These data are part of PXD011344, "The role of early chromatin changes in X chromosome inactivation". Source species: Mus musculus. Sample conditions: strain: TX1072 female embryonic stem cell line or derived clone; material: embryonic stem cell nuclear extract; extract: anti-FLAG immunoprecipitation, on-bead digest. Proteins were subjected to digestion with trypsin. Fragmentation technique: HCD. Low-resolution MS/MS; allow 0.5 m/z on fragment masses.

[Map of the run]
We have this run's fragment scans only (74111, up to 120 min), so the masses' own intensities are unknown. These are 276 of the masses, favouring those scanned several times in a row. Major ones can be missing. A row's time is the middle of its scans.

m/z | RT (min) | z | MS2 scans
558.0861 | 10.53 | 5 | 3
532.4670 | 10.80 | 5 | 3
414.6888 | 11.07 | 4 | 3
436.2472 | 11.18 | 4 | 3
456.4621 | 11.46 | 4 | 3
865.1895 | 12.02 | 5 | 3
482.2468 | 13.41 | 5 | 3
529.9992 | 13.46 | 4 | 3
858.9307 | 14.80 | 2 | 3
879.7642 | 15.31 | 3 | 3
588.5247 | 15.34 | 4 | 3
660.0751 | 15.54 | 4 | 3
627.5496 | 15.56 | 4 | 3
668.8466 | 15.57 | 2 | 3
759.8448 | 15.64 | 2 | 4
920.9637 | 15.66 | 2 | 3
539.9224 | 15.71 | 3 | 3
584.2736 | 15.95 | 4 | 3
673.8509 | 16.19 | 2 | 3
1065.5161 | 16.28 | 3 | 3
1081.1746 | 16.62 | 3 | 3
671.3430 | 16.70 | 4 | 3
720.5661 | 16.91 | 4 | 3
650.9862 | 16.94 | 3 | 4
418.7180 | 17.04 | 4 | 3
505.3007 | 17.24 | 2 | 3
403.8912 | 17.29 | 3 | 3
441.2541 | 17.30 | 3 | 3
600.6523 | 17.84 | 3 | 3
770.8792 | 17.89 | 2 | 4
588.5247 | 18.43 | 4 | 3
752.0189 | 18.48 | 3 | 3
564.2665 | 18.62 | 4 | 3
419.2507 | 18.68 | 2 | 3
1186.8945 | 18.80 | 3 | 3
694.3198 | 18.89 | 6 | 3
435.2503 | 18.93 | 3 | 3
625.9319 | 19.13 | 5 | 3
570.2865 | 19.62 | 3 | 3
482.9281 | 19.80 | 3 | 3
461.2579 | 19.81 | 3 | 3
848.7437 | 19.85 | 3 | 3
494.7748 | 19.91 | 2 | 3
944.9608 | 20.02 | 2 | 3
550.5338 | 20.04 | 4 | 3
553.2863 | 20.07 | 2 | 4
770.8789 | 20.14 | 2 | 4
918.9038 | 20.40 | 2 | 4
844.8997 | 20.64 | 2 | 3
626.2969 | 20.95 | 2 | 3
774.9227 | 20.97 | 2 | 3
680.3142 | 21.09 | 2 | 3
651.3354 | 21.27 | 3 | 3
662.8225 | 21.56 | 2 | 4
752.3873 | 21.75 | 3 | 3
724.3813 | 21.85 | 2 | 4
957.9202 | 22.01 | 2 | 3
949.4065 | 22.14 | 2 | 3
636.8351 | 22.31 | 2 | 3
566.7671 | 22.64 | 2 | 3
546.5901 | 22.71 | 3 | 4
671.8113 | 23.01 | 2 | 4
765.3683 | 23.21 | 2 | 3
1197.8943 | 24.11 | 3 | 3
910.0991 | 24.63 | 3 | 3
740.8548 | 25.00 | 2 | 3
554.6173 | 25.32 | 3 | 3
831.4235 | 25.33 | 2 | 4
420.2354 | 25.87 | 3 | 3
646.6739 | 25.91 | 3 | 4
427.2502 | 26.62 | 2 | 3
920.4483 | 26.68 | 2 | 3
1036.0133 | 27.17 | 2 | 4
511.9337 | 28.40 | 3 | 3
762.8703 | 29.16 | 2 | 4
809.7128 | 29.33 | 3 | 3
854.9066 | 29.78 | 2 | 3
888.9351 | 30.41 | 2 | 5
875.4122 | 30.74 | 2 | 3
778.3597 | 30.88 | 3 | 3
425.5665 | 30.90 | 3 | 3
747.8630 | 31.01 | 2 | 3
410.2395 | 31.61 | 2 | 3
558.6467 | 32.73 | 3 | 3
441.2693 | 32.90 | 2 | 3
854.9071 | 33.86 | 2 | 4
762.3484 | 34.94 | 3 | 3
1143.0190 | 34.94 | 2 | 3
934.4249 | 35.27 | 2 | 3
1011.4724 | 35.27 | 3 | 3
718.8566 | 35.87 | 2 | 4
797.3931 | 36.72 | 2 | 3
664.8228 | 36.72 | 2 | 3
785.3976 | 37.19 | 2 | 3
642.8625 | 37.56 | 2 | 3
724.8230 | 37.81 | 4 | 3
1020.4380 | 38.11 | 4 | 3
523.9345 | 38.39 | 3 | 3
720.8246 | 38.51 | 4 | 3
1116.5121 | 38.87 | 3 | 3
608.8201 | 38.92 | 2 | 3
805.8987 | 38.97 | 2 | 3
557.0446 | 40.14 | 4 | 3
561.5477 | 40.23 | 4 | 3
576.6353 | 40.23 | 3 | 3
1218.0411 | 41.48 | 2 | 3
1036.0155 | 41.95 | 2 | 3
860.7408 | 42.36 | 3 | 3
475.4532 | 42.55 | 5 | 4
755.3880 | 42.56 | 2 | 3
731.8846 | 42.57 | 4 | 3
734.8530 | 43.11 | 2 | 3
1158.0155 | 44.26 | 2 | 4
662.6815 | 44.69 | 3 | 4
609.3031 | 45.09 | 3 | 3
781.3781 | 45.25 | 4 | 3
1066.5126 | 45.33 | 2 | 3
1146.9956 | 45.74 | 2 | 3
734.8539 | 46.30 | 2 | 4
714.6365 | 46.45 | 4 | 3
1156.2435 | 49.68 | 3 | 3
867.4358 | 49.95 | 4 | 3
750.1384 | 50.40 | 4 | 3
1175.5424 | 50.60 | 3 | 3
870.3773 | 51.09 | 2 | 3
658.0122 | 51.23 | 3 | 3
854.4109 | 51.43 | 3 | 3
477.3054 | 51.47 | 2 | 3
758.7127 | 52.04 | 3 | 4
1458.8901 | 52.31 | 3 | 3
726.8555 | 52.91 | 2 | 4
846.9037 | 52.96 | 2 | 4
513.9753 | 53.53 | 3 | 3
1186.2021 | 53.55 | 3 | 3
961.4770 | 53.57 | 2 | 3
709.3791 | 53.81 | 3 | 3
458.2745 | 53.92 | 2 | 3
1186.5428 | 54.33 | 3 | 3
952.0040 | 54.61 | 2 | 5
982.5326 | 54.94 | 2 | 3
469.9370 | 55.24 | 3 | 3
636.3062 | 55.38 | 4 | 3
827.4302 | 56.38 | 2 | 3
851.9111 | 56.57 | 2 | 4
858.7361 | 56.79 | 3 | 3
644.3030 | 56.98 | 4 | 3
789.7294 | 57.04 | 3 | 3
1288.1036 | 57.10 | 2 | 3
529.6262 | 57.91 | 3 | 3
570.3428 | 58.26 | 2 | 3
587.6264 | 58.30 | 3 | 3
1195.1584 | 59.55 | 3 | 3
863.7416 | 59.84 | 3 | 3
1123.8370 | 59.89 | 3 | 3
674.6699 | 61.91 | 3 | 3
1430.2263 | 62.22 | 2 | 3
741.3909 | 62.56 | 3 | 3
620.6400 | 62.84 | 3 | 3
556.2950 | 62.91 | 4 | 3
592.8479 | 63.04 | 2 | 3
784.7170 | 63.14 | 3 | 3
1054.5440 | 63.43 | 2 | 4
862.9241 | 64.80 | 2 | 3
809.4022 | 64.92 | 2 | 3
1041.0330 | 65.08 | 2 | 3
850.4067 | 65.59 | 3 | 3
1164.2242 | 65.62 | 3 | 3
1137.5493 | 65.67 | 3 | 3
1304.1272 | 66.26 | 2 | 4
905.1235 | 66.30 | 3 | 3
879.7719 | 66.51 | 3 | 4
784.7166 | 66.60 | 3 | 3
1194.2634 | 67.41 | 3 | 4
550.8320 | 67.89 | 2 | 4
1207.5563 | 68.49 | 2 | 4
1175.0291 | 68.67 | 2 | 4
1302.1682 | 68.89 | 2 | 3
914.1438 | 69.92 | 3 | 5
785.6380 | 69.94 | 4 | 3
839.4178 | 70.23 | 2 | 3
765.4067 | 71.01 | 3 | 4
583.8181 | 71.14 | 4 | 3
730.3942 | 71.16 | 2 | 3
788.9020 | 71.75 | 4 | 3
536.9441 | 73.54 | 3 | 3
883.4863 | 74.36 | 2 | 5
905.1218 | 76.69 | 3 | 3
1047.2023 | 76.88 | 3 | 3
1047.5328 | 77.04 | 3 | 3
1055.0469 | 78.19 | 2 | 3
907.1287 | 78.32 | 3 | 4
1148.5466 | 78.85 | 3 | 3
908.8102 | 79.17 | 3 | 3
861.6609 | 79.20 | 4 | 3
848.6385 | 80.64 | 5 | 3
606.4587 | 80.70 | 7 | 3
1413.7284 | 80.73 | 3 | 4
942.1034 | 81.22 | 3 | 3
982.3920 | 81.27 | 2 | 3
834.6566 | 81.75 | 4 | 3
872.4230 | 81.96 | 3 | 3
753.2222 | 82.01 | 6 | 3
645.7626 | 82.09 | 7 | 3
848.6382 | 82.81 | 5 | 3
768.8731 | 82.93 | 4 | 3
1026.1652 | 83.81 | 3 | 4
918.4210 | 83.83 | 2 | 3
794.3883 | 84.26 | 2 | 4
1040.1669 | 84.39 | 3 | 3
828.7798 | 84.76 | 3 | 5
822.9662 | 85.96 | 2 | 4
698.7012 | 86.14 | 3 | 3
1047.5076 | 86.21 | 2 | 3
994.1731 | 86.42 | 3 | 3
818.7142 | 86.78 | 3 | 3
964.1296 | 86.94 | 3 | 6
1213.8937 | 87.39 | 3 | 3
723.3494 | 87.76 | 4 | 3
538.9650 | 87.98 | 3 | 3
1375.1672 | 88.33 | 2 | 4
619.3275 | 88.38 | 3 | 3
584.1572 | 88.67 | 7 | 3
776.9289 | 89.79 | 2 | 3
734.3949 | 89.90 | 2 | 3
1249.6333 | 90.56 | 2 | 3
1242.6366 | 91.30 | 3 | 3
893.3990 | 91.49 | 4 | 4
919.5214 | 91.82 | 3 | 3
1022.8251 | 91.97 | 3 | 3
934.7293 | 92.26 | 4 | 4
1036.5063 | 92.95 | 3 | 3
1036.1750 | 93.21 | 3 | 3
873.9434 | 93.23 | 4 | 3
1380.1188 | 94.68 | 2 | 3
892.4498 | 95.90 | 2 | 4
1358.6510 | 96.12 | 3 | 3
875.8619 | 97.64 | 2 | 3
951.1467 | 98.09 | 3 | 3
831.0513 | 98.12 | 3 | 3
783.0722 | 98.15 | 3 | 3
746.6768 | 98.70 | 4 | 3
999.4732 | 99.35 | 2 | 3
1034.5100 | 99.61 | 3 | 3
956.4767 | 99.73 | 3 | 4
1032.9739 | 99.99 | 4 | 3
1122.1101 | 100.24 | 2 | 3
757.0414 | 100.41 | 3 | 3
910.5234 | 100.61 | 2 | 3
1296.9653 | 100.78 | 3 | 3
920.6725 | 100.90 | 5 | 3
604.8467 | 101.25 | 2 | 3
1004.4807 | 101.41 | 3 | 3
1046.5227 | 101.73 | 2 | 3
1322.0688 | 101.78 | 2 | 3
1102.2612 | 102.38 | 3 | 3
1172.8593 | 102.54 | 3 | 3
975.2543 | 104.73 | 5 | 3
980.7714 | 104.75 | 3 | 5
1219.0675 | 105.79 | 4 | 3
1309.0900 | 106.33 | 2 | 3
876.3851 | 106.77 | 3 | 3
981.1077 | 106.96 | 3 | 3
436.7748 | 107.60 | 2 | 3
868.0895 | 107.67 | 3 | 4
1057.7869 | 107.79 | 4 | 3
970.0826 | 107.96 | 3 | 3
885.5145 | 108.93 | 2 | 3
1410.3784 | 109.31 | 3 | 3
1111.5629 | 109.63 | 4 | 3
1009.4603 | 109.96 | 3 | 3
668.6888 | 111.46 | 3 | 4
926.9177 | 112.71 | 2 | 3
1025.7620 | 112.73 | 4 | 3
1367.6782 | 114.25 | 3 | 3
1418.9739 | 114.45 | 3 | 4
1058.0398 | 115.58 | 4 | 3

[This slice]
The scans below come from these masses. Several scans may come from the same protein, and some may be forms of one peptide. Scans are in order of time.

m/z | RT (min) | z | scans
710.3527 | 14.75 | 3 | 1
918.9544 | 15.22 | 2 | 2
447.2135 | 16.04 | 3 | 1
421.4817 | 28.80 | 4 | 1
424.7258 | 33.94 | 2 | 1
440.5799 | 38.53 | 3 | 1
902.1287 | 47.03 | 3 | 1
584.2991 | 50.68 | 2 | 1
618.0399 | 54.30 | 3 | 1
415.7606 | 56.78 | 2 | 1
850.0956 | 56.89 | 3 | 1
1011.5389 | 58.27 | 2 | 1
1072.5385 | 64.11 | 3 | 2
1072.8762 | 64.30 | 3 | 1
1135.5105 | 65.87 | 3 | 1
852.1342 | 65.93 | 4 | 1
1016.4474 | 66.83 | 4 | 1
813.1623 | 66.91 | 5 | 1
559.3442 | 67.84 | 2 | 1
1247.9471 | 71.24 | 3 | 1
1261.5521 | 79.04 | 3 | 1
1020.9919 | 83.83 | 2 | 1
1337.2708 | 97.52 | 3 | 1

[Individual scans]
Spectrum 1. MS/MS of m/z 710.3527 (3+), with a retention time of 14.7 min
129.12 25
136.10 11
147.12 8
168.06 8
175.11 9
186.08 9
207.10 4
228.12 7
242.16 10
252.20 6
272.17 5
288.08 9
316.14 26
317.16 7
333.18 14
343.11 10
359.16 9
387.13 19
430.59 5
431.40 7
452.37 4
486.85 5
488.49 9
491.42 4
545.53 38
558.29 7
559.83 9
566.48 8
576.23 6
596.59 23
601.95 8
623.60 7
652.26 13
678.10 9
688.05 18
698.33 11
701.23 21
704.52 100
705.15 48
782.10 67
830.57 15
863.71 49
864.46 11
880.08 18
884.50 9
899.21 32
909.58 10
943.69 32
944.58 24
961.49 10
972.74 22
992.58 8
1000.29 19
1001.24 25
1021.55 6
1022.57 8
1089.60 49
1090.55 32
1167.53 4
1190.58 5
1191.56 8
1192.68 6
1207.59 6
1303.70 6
Best hit: KLEASRPDFFNQEYQTR
Confidence: near certain
Source protein: Cytosolic iron-sulfur assembly component 3 (Ciao3, Q7TMW6)
Assigned peaks:
175.11	y1
880.08	y14++
1001.24	y16++
242.16	b2
186.08	b3++
1191.56	b10
596.59	b10++
782.10	b13++
863.71	b14++
576.23	b14+++
387.13	y3-NH3
704.52	p-H2O+++
136.10	immonium Y
1192.68	b10 iso1

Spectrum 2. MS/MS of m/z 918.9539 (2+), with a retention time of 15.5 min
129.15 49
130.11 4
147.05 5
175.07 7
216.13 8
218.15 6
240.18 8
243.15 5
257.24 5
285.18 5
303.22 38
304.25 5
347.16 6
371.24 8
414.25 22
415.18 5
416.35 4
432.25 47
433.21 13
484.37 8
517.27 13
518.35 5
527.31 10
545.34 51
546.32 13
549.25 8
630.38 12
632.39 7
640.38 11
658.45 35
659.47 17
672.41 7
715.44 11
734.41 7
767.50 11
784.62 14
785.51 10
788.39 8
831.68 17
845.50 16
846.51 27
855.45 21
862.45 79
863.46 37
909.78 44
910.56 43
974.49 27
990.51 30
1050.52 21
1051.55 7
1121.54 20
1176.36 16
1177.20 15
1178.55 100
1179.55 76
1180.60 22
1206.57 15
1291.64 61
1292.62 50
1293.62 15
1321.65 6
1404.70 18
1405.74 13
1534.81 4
Best hit: SSKEILGMQPSEMDRK as its M+1 isotope
Confidence: very likely
Close rivals: QRM[Oxidation]LSGSFEGQPAKER (long shot)
The evidence is split between these peptides.
Source protein: Sickle tail protein (Skt, A2AQ25)
Assigned peaks for the leading candidate:
549.25	y4
862.45	y7
990.51	y8
1121.54	y9
1178.55	y10
1291.64	y11
1404.70	y12
831.68	y14++
175.07	b2
432.25	b4
545.34	b5
658.45	b6
715.44	b7
846.51	b8
974.49	b9
129.15	y1-H2O
285.18	b3-H2O
414.25	b4-H2O
527.31	b5-H2O
640.38	b6-H2O
517.27	a5
630.38	a6
303.22	y2 or b3
767.50	y13++ or b14++
845.50	y7-NH3 or b15++
909.78	p-H2O++
433.21	b4 iso1
546.32	b5 iso1
659.47	b6 iso1
863.46	y7 iso1
1179.55	y10 iso1
1292.62	y11 iso1
1405.74	y12 iso1

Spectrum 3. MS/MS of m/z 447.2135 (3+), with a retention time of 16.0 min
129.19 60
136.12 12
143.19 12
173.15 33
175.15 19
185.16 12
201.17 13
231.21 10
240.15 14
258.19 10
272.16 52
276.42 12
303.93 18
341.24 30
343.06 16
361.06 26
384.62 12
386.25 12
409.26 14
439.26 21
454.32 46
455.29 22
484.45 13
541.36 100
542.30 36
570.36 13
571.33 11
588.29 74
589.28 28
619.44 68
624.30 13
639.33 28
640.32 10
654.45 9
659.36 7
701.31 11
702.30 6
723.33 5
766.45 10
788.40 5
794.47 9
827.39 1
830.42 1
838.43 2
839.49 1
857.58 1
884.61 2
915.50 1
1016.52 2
Best hit: QEQEAGEGAAPPR
Confidence: long shot
Close rivals: SAVTDPDLGHDGR (long shot)
The evidence is split between these peptides.
Source protein: F-box only protein 31 (Fbxo31, Q3TQF0), if the peptide is right
Assigned peaks for the leading candidate:
175.15	y1
272.16	y2
185.16	y3++
258.19	b2
386.25	b3
240.15	b2-H2O

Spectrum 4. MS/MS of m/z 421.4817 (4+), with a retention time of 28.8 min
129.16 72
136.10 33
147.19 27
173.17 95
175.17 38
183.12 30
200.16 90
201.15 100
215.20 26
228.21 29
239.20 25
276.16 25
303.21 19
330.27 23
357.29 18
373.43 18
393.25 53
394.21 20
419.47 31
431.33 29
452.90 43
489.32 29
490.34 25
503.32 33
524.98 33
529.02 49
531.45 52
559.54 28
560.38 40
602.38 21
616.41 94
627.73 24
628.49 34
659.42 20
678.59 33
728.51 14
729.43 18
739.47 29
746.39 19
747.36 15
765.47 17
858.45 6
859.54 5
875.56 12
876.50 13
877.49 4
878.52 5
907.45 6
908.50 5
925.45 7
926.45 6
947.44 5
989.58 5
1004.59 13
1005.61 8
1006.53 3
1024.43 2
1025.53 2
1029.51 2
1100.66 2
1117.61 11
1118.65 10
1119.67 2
Best hit: VDLTHLESEVEKRK
Confidence: near certain
Source protein: Cyclin-L2 (Ccnl2, Q9JJA7)
Assigned peaks:
147.19	y1
303.21	y2
431.33	y3
560.38	y4
659.42	y5
875.56	y7
1004.59	y8
1117.61	y9
559.54	y9++
373.43	y9+++
627.73	y10++
678.59	y11++
452.90	y11+++
529.02	y13+++
215.20	b2
1024.43	b9
129.16	y1-H2O
858.45	y7-NH3
1005.61	y8 iso1

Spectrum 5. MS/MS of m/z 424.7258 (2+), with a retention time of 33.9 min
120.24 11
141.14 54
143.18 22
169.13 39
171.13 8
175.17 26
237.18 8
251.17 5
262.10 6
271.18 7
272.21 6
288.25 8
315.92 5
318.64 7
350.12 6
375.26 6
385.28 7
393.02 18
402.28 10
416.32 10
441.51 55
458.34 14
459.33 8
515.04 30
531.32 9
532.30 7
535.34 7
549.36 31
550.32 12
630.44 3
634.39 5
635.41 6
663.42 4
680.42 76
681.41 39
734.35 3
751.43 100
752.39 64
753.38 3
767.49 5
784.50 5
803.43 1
Best hit: MSVGWLR
Confidence: long shot
Close rivals: MSVGWIR (long shot)
Mass alone cannot separate the I and L versions.
Source protein: Amine oxidase (Q3UE20), if the peptide is right
Assigned peaks for the leading candidate:
175.17	y1
288.25	y2
531.32	y4
630.44	y5
315.92	y5++
375.26	b4
271.18	y2-NH3

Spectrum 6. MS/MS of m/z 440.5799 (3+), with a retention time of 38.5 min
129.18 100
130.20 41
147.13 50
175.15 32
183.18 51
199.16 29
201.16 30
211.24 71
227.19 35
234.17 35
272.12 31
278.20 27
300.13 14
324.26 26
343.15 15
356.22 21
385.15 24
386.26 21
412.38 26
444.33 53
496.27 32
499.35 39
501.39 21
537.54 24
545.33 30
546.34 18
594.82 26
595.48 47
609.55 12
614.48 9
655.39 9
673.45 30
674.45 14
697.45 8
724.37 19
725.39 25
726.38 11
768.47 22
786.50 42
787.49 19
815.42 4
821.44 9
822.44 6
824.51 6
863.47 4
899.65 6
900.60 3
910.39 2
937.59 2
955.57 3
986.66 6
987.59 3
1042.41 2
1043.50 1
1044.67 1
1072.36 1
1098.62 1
Best hit: MDSSILKTPLSK
Confidence: near certain
Source protein: Abnormal spindle-like microcephaly-associated protein homolog (Aspm, Q8CJ27)
Assigned peaks:
147.13	y1
234.17	y2
444.33	y4
545.33	y5
673.45	y6
786.50	y7
899.65	y8
986.66	y9
537.54	y10++
594.82	y11++
211.24	b4++
324.26	b6++
129.18	y1-H2O
655.39	y6-H2O
768.47	y7-H2O
955.57	b9-H2O
674.45	y6 iso1
787.49	y7 iso1
900.60	y8 iso1
987.59	y9 iso1

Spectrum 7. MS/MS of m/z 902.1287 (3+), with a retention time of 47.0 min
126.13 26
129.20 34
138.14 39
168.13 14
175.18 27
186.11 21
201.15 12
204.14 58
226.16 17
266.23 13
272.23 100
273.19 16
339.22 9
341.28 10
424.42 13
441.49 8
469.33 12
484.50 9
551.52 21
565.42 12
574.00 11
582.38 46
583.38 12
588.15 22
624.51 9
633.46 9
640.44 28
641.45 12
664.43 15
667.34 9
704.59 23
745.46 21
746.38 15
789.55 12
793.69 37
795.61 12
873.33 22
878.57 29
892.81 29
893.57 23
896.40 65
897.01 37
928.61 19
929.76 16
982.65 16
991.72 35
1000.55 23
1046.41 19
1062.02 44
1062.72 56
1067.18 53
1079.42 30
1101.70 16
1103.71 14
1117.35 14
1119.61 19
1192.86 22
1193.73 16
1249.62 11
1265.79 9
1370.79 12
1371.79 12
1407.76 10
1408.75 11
Best hit: RRGPDHQPVMPQADALTLFSSPQR
Confidence: very likely
Source protein: Zinc finger CCCH-type antiviral protein 1 (Zc3hav1, Q3UPF5)
Assigned peaks:
175.18	y1
1062.02	y19++
582.38	b5
424.42	b7++
793.69	b14++
624.51	b17+++
469.33	y4-H2O
129.20	a1
1119.61	y10 or y20++
1265.79	b23++ or y23-H2O++
896.40	p-H2O+++
583.38	b5 iso1

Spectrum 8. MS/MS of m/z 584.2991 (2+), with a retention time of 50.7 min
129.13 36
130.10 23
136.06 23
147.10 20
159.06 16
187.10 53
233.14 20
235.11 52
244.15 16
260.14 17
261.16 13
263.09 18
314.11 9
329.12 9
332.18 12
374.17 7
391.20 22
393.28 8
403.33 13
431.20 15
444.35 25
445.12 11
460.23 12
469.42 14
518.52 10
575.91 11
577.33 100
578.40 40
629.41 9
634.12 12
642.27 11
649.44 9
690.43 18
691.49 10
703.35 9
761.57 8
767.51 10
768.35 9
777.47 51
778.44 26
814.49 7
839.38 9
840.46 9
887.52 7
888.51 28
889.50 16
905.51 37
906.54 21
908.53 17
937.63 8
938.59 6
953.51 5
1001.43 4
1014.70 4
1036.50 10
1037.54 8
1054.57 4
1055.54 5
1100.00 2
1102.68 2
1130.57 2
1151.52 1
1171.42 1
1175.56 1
Best hit: MMQSIPSFVK
Confidence: near certain
Source protein: 2 cell stage variable group member 2B (Tcstv2b, J3QK00)
Assigned peaks:
147.10	y1
393.28	y3
577.33	y5
690.43	y6
777.47	y7
905.51	y8
1036.50	y9
263.09	b2
391.20	b3
129.13	y1-H2O
887.52	y8-H2O
888.51	y8-NH3
374.17	b3-NH3
460.23	b4-H2O
235.11	a2
578.40	y5 iso1
691.49	y6 iso1
778.44	y7 iso1
889.50	y8-NH3 iso1
906.54	y8 iso1
1037.54	y9 iso1

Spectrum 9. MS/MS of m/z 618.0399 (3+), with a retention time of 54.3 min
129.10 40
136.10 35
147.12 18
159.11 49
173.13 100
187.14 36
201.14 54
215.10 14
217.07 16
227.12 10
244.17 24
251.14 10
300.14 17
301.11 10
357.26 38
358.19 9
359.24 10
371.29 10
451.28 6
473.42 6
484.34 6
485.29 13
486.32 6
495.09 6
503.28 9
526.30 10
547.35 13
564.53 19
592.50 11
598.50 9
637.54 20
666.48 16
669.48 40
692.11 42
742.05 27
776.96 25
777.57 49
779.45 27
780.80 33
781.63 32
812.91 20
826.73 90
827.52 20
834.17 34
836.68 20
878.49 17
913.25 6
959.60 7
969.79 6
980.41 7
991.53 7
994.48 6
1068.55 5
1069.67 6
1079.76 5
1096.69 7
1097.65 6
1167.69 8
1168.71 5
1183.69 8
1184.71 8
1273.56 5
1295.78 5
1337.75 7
Best hit: SIVAVAQSHLTFIKPLK
Confidence: near certain
Source protein: Abnormal spindle-like microcephaly-associated protein homolog (Aspm, Q8CJ27)
Assigned peaks:
147.12	y1
357.26	y3
485.29	y4
598.50	y5
959.60	y8
1096.69	y9
1183.69	y10
592.50	y10++
692.11	y12++
776.96	y14++
826.73	y15++
201.14	b2
300.14	b3
371.29	b4
669.48	b7
129.10	y1-H2O
173.13	a2
358.19	y3 iso1
1097.65	y9 iso1
1184.71	y10 iso1

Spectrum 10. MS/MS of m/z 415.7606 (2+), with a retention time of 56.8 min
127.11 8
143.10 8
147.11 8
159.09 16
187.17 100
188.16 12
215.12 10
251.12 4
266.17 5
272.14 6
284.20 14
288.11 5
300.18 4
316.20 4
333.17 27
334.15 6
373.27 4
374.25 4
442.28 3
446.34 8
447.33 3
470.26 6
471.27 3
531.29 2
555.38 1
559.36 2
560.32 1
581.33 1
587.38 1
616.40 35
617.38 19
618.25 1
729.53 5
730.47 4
Best hit: TLGLLWK
Confidence: near certain
Source protein: Abnormal spindle-like microcephaly-associated protein homolog (Aspm, Q8CJ27)
Assigned peaks:
147.11	y1
333.17	y2
446.34	y3
559.36	y4
616.40	y5
729.53	y6
215.12	b2
272.14	b3
316.20	y2-NH3
187.17	a2
470.26	a5
159.09	immonium W
447.33	y3 iso1

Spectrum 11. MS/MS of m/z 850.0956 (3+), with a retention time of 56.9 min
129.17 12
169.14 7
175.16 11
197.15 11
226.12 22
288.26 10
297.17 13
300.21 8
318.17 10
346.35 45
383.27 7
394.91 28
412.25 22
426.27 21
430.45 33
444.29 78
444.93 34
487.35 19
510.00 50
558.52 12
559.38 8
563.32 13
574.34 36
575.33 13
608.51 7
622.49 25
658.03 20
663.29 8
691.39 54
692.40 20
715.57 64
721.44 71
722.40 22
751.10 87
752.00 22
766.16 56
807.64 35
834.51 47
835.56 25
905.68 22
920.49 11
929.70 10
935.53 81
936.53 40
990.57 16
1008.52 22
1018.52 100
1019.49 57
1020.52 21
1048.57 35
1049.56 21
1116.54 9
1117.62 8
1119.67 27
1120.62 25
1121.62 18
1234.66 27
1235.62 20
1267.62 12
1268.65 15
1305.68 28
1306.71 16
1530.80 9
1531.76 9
Compared with scan 7, this peptide measures about 156.10 Da lighter. Recurring here: scan 7's y1. Moved by the same mass, divided by the ion's charge: that scan's b5 to 426.27 (b4 here), b7++ to 346.35 (b6++ here), b14++ to 715.57 (b13++ here).
Best hit: RGPDHQPVMPQADALTLFSSPQR
Confidence: near certain
Source protein: Zinc finger CCCH-type antiviral protein 1 (Zc3hav1, Q3UPF5)
Assigned peaks:
175.16	y1
487.35	y4
574.34	y5
721.44	y6
834.51	y7
935.53	y8
1048.57	y9
1119.67	y10
1234.66	y11
1305.68	y12
1530.80	y14
766.16	y14++
929.70	y17++
426.27	b4
563.32	b5
691.39	b6
346.35	b6++
394.91	b7++
444.29	b8++
1018.52	b9
510.00	b9++
558.52	b10++
622.49	b11++
658.03	b12++
715.57	b13++
751.10	b14++
807.64	b15++
383.27	y3-NH3
920.49	y17-H2O++
197.15	b2-NH3
905.68	b17-H2O++
129.17	a1
663.29	a6
990.57	a9
575.33	y5 iso1
692.40	b6 iso1
722.40	y6 iso1
835.56	y7 iso1
936.53	y8 iso1
1019.49	b9 iso1
1049.56	y9 iso1
1235.62	y11 iso1
1306.71	y12 iso1
1531.76	y14 iso1

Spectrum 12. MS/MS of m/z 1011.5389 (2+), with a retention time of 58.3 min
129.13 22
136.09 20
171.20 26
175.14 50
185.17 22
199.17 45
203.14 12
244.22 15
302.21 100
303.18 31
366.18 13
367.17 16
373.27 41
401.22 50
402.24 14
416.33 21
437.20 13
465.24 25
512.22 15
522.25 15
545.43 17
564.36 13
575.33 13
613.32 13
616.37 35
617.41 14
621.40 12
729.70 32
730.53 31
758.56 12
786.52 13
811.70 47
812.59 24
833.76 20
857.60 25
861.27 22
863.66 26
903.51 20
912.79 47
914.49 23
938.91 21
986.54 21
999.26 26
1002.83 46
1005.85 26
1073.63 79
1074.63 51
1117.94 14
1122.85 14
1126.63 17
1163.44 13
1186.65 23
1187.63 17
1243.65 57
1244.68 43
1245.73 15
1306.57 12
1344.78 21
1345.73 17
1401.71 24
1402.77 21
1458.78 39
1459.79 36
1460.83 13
Best hit: VVCVYGGTGISEQIAELKR
Confidence: near certain
Source protein: Probable ATP-dependent RNA helicase DDX46 (Ddx46, Q569Z5)
Assigned peaks:
175.14	y1
416.33	y3
545.43	y4
616.37	y5
857.60	y7
986.54	y8
1073.63	y9
1186.65	y10
1243.65	y11
1344.78	y12
1401.71	y13
1458.78	y14
811.70	y15++
861.27	y16++
912.79	y17++
199.17	b2
302.21	b3
401.22	b4
564.36	b5
621.40	b6
903.51	y17-H2O++
171.20	a2
373.27	a4
1002.83	p-H2O++
136.09	immonium Y
402.24	b4 iso1
617.41	y5 iso1
1074.63	y9 iso1
1187.63	y10 iso1
1244.68	y11 iso1
1345.73	y12 iso1
1402.77	y13 iso1
1459.79	y14 iso1

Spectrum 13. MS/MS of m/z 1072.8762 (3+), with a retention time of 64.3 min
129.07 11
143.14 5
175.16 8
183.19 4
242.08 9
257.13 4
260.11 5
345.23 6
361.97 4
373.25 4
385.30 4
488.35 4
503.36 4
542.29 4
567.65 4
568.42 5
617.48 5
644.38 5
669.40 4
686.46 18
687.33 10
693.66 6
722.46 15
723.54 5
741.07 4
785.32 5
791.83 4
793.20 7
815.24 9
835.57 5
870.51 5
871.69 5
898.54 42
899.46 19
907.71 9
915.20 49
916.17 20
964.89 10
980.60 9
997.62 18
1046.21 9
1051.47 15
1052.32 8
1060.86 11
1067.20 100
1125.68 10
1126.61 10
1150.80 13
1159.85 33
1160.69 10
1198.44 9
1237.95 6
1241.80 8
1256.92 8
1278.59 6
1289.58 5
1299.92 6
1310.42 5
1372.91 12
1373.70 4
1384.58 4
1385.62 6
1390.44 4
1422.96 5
Best hit: QQSTGSDRLSQTPESLDFLKVPDQGVAGVR as its M+1 isotope
Confidence: long shot
Close rivals: QQ[Deamidated]STGSDRLSQTPESLDFLKVPDQGVAGVR (long shot); QQSTGSDRLSQ[Deamidated]TPESLDFLKVPDQGVAGVR (long shot)
Source protein: Unconventional myosin-Ie (Myo1e, E9Q634), if the peptide is right
Assigned peaks for the leading candidate:
175.16	y1
686.46	y7
898.54	y9
997.62	y10
1125.68	y11
1256.92	y23++
257.13	b2
1289.58	b12
1046.21	b19++
1159.85	b21++
385.30	y4-NH3
669.40	y7-NH3
1150.80	b21-H2O++
980.60	y10-NH3 or b18-H2O++
899.46	y9 iso1

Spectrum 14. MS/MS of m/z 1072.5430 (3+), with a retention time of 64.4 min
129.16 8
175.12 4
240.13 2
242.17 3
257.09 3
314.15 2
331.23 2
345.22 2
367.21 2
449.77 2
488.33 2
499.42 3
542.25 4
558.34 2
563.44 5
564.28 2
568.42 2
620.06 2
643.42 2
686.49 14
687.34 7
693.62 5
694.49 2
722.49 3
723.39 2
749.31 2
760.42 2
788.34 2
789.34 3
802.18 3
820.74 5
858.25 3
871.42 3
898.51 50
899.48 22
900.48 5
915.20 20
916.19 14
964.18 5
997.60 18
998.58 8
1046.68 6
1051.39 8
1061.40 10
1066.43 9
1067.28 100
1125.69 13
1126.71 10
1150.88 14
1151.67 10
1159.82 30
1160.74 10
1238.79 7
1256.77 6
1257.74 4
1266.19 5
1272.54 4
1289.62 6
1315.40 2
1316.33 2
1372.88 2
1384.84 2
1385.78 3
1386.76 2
Best hit: QQSTGSDRLSQTPESLDFLKVPDQGVAGVR
Confidence: near certain
Source protein: Unconventional myosin-Ie (Myo1e, E9Q634)
Assigned peaks:
175.12	y1
331.23	y3
558.34	y6
686.49	y7
898.51	y9
997.60	y10
499.42	y10++
1125.69	y11
563.44	y11++
1238.79	y12
1385.78	y13
693.62	y13++
964.18	y18++
257.09	b2
1289.62	b12
802.18	b15++
1159.82	b21++
240.13	b2-NH3
1272.54	b12-NH3
1150.88	b21-H2O++
899.48	y9 iso1
998.58	y10 iso1
1126.71	y11 iso1

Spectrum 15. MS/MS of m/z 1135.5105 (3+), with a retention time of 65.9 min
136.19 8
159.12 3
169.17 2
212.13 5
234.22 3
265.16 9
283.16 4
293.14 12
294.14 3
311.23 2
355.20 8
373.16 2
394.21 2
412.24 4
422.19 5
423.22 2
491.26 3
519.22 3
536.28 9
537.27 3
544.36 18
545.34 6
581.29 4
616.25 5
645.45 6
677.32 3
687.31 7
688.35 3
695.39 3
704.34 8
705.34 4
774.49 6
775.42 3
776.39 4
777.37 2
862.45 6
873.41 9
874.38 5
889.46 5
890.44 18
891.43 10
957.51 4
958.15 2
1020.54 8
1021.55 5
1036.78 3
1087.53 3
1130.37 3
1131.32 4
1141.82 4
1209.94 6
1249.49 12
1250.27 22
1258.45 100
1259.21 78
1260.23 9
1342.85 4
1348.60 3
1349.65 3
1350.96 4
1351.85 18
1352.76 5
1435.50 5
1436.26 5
Best hit: YEENPAWPGTSTHNGPNGFSQIMDETPNVSK
Confidence: near certain
Source protein: Zinc finger CCCH-type antiviral protein 1 (Zc3hav1, Q3UPF5)
Assigned peaks:
234.22	y2
544.36	y5
645.45	y6
774.49	y7
889.46	y8
1020.54	y9
1348.60	y12
1036.78	y19++
293.14	b2
422.19	b3
536.28	b4
704.34	b6
890.44	b7
519.22	b4-NH3
616.25	b5-NH3
687.31	b6-NH3
873.41	b7-NH3
265.16	a2
394.21	a3
862.45	a7
1258.45	y24++ or b23++
159.12	immonium W
423.22	b3 iso1
537.27	b4 iso1
545.34	y5 iso1
688.35	b6-NH3 iso1
705.34	b6 iso1
775.42	y7 iso1
874.38	b7-NH3 iso1
891.43	b7 iso1
1021.55	y9 iso1
1349.65	y12 iso1

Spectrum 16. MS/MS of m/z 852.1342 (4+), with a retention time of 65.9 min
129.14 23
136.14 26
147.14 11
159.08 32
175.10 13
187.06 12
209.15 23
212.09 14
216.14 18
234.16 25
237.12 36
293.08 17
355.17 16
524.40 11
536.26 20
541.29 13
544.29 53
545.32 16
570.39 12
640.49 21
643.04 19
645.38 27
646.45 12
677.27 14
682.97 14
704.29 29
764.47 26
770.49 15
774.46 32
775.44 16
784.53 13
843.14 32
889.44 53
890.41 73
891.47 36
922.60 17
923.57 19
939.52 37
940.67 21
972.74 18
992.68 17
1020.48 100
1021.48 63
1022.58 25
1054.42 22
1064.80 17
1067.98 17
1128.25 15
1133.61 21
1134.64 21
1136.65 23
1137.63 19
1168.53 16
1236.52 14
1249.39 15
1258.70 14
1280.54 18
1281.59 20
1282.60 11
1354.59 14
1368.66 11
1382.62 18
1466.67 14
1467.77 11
Best hit: YEENPAWPGTSTHNGPNGFSQIMDETPNVSK as its M+1 isotope
Confidence: toss-up
Close rivals: YEENPAWPGTSTHN[Deamidated]GPNGFSQIMDETPNVSK (long shot); YEENPAWPGTSTHNGPN[Deamidated]GFSQIMDETPNVSK (long shot)
The 1 Da shift has two readings: isotope or deamidation.
Source protein: Zinc finger CCCH-type antiviral protein 1 (Zc3hav1, Q3UPF5)
Assigned peaks for the leading candidate:
147.14	y1
234.16	y2
544.29	y5
645.38	y6
774.46	y7
889.44	y8
1020.48	y9
1133.61	y10
293.08	b2
536.26	b4
704.29	b6
890.41	b7
1136.65	b21++
1258.70	b23++
129.14	y1-H2O
216.14	y2-H2O
136.14	immonium Y
159.08	immonium W
545.32	y5 iso1
646.45	y6 iso1
775.44	y7 iso1
891.47	b7 iso1
1021.48	y9 iso1

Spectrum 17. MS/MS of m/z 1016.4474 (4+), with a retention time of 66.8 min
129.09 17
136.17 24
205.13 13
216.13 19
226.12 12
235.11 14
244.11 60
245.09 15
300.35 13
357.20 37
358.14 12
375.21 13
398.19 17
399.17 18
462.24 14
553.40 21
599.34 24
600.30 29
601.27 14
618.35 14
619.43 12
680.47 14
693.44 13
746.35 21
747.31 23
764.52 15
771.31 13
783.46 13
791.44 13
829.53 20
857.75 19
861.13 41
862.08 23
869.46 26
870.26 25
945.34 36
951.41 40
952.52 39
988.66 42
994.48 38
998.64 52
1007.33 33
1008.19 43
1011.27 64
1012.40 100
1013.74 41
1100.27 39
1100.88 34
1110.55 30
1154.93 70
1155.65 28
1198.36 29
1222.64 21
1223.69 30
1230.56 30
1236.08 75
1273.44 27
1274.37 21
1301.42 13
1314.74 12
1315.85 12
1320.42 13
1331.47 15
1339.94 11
Best hit: NELNEYTQYGHESPSHTSSEINSAYLESFFHSCPR as its M+2 isotope
Confidence: toss-up
Close rivals: NELNEYTQYGHESPSHTSSEIN[Deamidated]SAYLESFFHSCPR as its M+1 isotope (long shot); NELN[Deamidated]EYTQYGHESPSHTSSEINSAYLESFFHSCPR as its M+1 isotope (long shot)
The 1 Da shift has two readings: isotope or deamidation.
Source protein: Zinc finger CCCH-type antiviral protein 1 (Zc3hav1, Q3UPF5)
Assigned peaks for the leading candidate:
375.21	y3
462.24	y4
599.34	y5
300.35	y5++
746.35	y6
1222.64	y10
693.44	y11++
829.53	y14++
1100.27	y29+++
1273.44	y33+++
244.11	b2
357.20	b3
600.30	b5
1155.65	b9
783.46	b13++
764.52	b20+++
869.46	b23+++
226.12	b2-H2O
216.13	a2
1154.93	y30+++ or b30+++
136.17	immonium Y
358.14	b3 iso1
601.27	b5 iso1

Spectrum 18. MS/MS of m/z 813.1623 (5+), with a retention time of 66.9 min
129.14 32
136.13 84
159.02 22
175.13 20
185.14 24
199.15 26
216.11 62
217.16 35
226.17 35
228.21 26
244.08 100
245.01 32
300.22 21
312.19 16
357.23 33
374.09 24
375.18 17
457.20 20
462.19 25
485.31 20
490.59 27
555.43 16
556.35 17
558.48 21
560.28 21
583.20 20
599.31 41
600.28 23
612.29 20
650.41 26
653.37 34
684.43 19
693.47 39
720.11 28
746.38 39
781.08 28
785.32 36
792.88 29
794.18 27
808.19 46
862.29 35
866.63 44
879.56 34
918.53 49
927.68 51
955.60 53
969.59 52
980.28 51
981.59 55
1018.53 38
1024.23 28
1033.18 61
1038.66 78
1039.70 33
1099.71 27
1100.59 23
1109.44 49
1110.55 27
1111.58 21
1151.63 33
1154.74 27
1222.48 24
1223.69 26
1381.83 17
Best hit: NELNEYTQYGHESPSHTSSEINSAYLESFFHSCPR as its M+1 isotope
Confidence: very likely
Source protein: Zinc finger CCCH-type antiviral protein 1 (Zc3hav1, Q3UPF5)
Assigned peaks:
175.13	y1
462.19	y4
599.31	y5
300.22	y5++
746.38	y6
980.28	y8
1109.44	y9
555.43	y9++
1222.48	y10
693.47	y11++
969.59	y26+++
244.08	b2
357.23	b3
583.20	b5-NH3
216.11	a2
136.13	immonium Y
1110.55	y9 iso1

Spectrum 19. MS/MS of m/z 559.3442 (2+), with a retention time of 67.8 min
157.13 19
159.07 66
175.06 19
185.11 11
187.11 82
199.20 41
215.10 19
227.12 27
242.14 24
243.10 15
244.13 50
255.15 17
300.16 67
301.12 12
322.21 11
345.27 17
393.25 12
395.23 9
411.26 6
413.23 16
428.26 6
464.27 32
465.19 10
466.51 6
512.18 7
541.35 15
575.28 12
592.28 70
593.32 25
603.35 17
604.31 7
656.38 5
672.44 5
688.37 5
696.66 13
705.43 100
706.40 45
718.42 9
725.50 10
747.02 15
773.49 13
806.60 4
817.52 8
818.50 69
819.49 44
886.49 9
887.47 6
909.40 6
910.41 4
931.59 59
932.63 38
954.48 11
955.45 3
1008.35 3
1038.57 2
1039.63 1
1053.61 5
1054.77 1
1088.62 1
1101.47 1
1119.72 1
Best hit: SVLLIQAAFR
Confidence: very likely
Source protein: Abnormal spindle-like microcephaly-associated protein homolog (Aspm, Q8CJ27)
Assigned peaks:
175.06	y1
322.21	y2
393.25	y3
464.27	y4
592.28	y5
705.43	y6
818.50	y7
931.59	y8
466.51	y8++
187.11	b2
300.16	b3
413.23	b4
725.50	b7
157.13	y1-H2O
575.28	y5-NH3
688.37	y6-NH3
395.23	b4-H2O
159.07	a2
465.19	y4 iso1
593.32	y5 iso1
706.40	y6 iso1
819.49	y7 iso1
932.63	y8 iso1

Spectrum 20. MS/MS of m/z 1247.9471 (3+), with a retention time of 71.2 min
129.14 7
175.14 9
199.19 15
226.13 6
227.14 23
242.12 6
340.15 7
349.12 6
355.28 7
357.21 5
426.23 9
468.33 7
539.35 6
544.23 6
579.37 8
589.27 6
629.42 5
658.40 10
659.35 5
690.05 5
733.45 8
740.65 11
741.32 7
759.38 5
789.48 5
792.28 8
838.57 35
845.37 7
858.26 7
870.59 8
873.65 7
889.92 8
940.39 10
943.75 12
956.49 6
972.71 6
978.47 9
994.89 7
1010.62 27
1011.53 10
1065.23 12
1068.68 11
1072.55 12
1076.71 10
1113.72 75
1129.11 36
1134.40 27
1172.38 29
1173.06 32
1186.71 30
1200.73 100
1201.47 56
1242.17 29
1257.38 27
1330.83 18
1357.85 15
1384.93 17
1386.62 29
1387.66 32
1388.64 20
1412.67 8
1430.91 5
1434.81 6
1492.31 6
Best hit: no peptide assigned

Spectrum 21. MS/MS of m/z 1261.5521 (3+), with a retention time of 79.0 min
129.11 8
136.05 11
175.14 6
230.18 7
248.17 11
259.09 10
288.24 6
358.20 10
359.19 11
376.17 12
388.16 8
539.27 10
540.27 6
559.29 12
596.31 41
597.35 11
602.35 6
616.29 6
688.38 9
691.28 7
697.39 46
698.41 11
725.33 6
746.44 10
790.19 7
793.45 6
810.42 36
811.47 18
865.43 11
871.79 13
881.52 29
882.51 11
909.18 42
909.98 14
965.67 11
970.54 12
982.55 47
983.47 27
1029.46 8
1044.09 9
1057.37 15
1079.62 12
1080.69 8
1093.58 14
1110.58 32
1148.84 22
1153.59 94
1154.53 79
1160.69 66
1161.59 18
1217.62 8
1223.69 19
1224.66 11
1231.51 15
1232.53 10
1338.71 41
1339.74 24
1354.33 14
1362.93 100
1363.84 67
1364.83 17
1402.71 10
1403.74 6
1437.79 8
Best hit: KGELMEN[Deamidated]DQDAMEYSSEEEEVDLQTALTGYQTK
Confidence: long shot
Close rivals: KGELMENDQDAMEYSSEEEEVDLQTALTGYQTK as its M+1 isotope (long shot); KGELMENDQ[Deamidated]DAMEYSSEEEEVDLQTALTGYQTK (long shot)
Source protein: Probable ATP-dependent RNA helicase DDX46 (Ddx46, Q569Z5), if the peptide is right
Assigned peaks for the leading candidate:
248.17	y2
376.17	y3
539.27	y4
596.31	y5
697.39	y6
810.42	y7
881.52	y8
982.55	y9
1110.58	y10
1223.69	y11
1338.71	y12
1437.79	y13
559.29	b5
688.38	b6
871.79	b15++
129.11	y1-H2O
230.18	y2-H2O
358.20	y3-H2O
359.19	y3-NH3
793.45	y7-NH3
1093.58	y10-NH3
1029.46	b9-NH3
136.05	immonium Y
597.35	y5 iso1
698.41	y6 iso1
811.47	y7 iso1
882.51	y8 iso1
983.47	y9 iso1
1224.66	y11 iso1
1339.74	y12 iso1

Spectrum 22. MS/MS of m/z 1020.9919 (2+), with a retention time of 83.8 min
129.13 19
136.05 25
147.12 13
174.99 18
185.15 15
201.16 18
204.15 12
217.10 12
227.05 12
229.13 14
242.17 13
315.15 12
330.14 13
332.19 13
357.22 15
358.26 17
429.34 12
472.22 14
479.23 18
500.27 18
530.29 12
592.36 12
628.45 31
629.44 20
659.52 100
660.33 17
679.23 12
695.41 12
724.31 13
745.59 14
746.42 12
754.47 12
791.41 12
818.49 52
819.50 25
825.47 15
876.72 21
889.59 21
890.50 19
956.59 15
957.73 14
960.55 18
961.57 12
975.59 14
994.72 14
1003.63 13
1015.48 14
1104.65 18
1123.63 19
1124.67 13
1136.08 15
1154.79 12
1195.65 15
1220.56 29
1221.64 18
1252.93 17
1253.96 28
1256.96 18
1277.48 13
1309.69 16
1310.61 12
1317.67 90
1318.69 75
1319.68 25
Best hit: LDTFCGSPPYAAPELFQGK
Confidence: near certain
Source protein: Serine/threonine-protein kinase MARK2 (Mark2, Q05512) (or a close relative)
Assigned peaks:
147.12	y1
204.15	y2
332.19	y3
479.23	y4
592.36	y5
818.49	y7
889.59	y8
960.55	y9
1123.63	y10
1220.56	y11
1317.67	y12
659.52	y12++
229.13	b2
330.14	b3
724.31	b7
129.13	y1-H2O
315.15	y3-NH3
201.16	a2
136.05	immonium Y
819.50	y7 iso1
961.57	y9 iso1
1124.67	y10 iso1
1221.64	y11 iso1
1318.69	y12 iso1

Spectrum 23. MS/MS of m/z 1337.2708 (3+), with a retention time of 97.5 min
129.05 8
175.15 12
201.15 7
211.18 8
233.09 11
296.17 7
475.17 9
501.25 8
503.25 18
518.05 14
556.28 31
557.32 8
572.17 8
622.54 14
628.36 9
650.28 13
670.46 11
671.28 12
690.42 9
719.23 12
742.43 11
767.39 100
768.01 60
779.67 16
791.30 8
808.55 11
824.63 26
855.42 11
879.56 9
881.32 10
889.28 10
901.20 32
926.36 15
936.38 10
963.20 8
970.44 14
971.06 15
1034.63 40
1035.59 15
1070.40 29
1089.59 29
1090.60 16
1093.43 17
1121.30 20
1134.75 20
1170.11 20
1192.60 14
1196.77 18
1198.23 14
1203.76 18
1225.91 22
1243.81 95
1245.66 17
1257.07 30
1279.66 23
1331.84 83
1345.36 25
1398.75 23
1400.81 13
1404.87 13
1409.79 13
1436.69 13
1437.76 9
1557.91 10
Best hit: [Gln->pyro-Glu]-QMPYFGEKEVEMYQGAAQYENPPHIYALADSMYR
Confidence: near certain
Source protein: Unconventional myosin-Ie (Myo1e, E9Q634)
Assigned peaks:
175.15	y1
556.28	y4
671.28	y5
742.43	y6
855.42	y7
926.36	y8
1089.59	y9
670.46	y11++
1436.69	y12
719.23	y12++
767.39	y13++
824.63	y14++
889.28	y15++
970.44	y16++
1034.63	y17++
1070.40	y18++
1198.23	y21++
1345.36	y23++
1409.79	y24++
1170.11	y30+++
503.25	b4
650.28	b5
1093.43	b9
1192.60	b10
808.55	b13++
901.20	b15++
1404.87	b24++
1400.81	y24-H2O++
963.20	b17-H2O++
690.42	y17+++ or b6-NH3
936.38	b16++ or a8
1279.66	y22++ or b33+++
557.32	y4 iso1
1090.60	y9 iso1
1437.76	y12 iso1

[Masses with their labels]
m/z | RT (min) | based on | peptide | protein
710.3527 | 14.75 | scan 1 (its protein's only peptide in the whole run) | KLEASRPDFFNQEYQTR | Ciao3 (rests on one peptide)
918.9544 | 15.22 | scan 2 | SSKEILGMQPSEMDRK as its M+1 isotope | Skt
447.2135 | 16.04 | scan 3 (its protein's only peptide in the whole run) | QEQEAGEGAAPPR (only a guess) | Fbxo31, if the peptide is right (rests on one peptide)
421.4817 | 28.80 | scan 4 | VDLTHLESEVEKRK | Ccnl2
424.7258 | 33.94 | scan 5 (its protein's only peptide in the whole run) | MSVGWLR (only a guess) | Amine oxidase (Q3UE20), if the peptide is right (rests on one peptide)
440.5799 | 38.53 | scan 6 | MDSSILKTPLSK | Aspm
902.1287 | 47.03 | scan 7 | RRGPDHQPVMPQADALTLFSSPQR | Zc3hav1
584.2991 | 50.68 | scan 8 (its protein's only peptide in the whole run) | MMQSIPSFVK | Tcstv2b (rests on one peptide)
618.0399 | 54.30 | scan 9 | SIVAVAQSHLTFIKPLK | Aspm
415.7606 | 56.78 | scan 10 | TLGLLWK | Aspm
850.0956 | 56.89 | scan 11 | RGPDHQPVMPQADALTLFSSPQR | Zc3hav1
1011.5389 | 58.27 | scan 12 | VVCVYGGTGISEQIAELKR | Ddx46
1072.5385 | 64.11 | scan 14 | QQSTGSDRLSQTPESLDFLKVPDQGVAGVR | Myo1e
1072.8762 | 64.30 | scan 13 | QQSTGSDRLSQTPESLDFLKVPDQGVAGVR as its M+1 isotope (only a guess) | Myo1e, if the peptide is right
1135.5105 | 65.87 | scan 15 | YEENPAWPGTSTHNGPNGFSQIMDETPNVSK | Zc3hav1
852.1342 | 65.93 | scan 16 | YEENPAWPGTSTHNGPNGFSQIMDETPNVSK as its M+1 isotope (uncertain) | Zc3hav1
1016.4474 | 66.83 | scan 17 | NELNEYTQYGHESPSHTSSEINSAYLESFFHSCPR as its M+2 isotope (uncertain) | Zc3hav1
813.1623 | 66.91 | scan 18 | NELNEYTQYGHESPSHTSSEINSAYLESFFHSCPR as its M+1 isotope | Zc3hav1
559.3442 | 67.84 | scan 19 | SVLLIQAAFR | Aspm
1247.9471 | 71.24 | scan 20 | unlabelled | -
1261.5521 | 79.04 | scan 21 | KGELMEN[Deamidated]DQDAMEYSSEEEEVDLQTALTGYQTK (only a guess) | Ddx46, if the peptide is right
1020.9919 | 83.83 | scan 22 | LDTFCGSPPYAAPELFQGK | Mark2 (or a close relative)
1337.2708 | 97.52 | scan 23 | [Gln->pyro-Glu]-QMPYFGEKEVEMYQGAAQYENPPHIYALADSMYR | Myo1e

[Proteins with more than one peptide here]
- Scans 6, 9, 10 and 19: 4 peptides of Abnormal spindle-like microcephaly-associated protein homolog (Aspm, Q8CJ27). These scans cover residues 608-619, 626-642, 1012-1018 and 2210-2219 of its 3122 residues.
- Scans 7, 11, 15, 16, 17 and 18: 4 peptides of Zinc finger CCCH-type antiviral protein 1 (Zc3hav1, Q3UPF5). These scans cover residues 458-488, 703-737 and 785-808 of its 946 residues.
- Scans 14 and 23: 2 peptides of Unconventional myosin-Ie (Myo1e, E9Q634). These scans cover residues 64-97 and 999-1028 of its 1107 residues. Scan 13 may belong here too.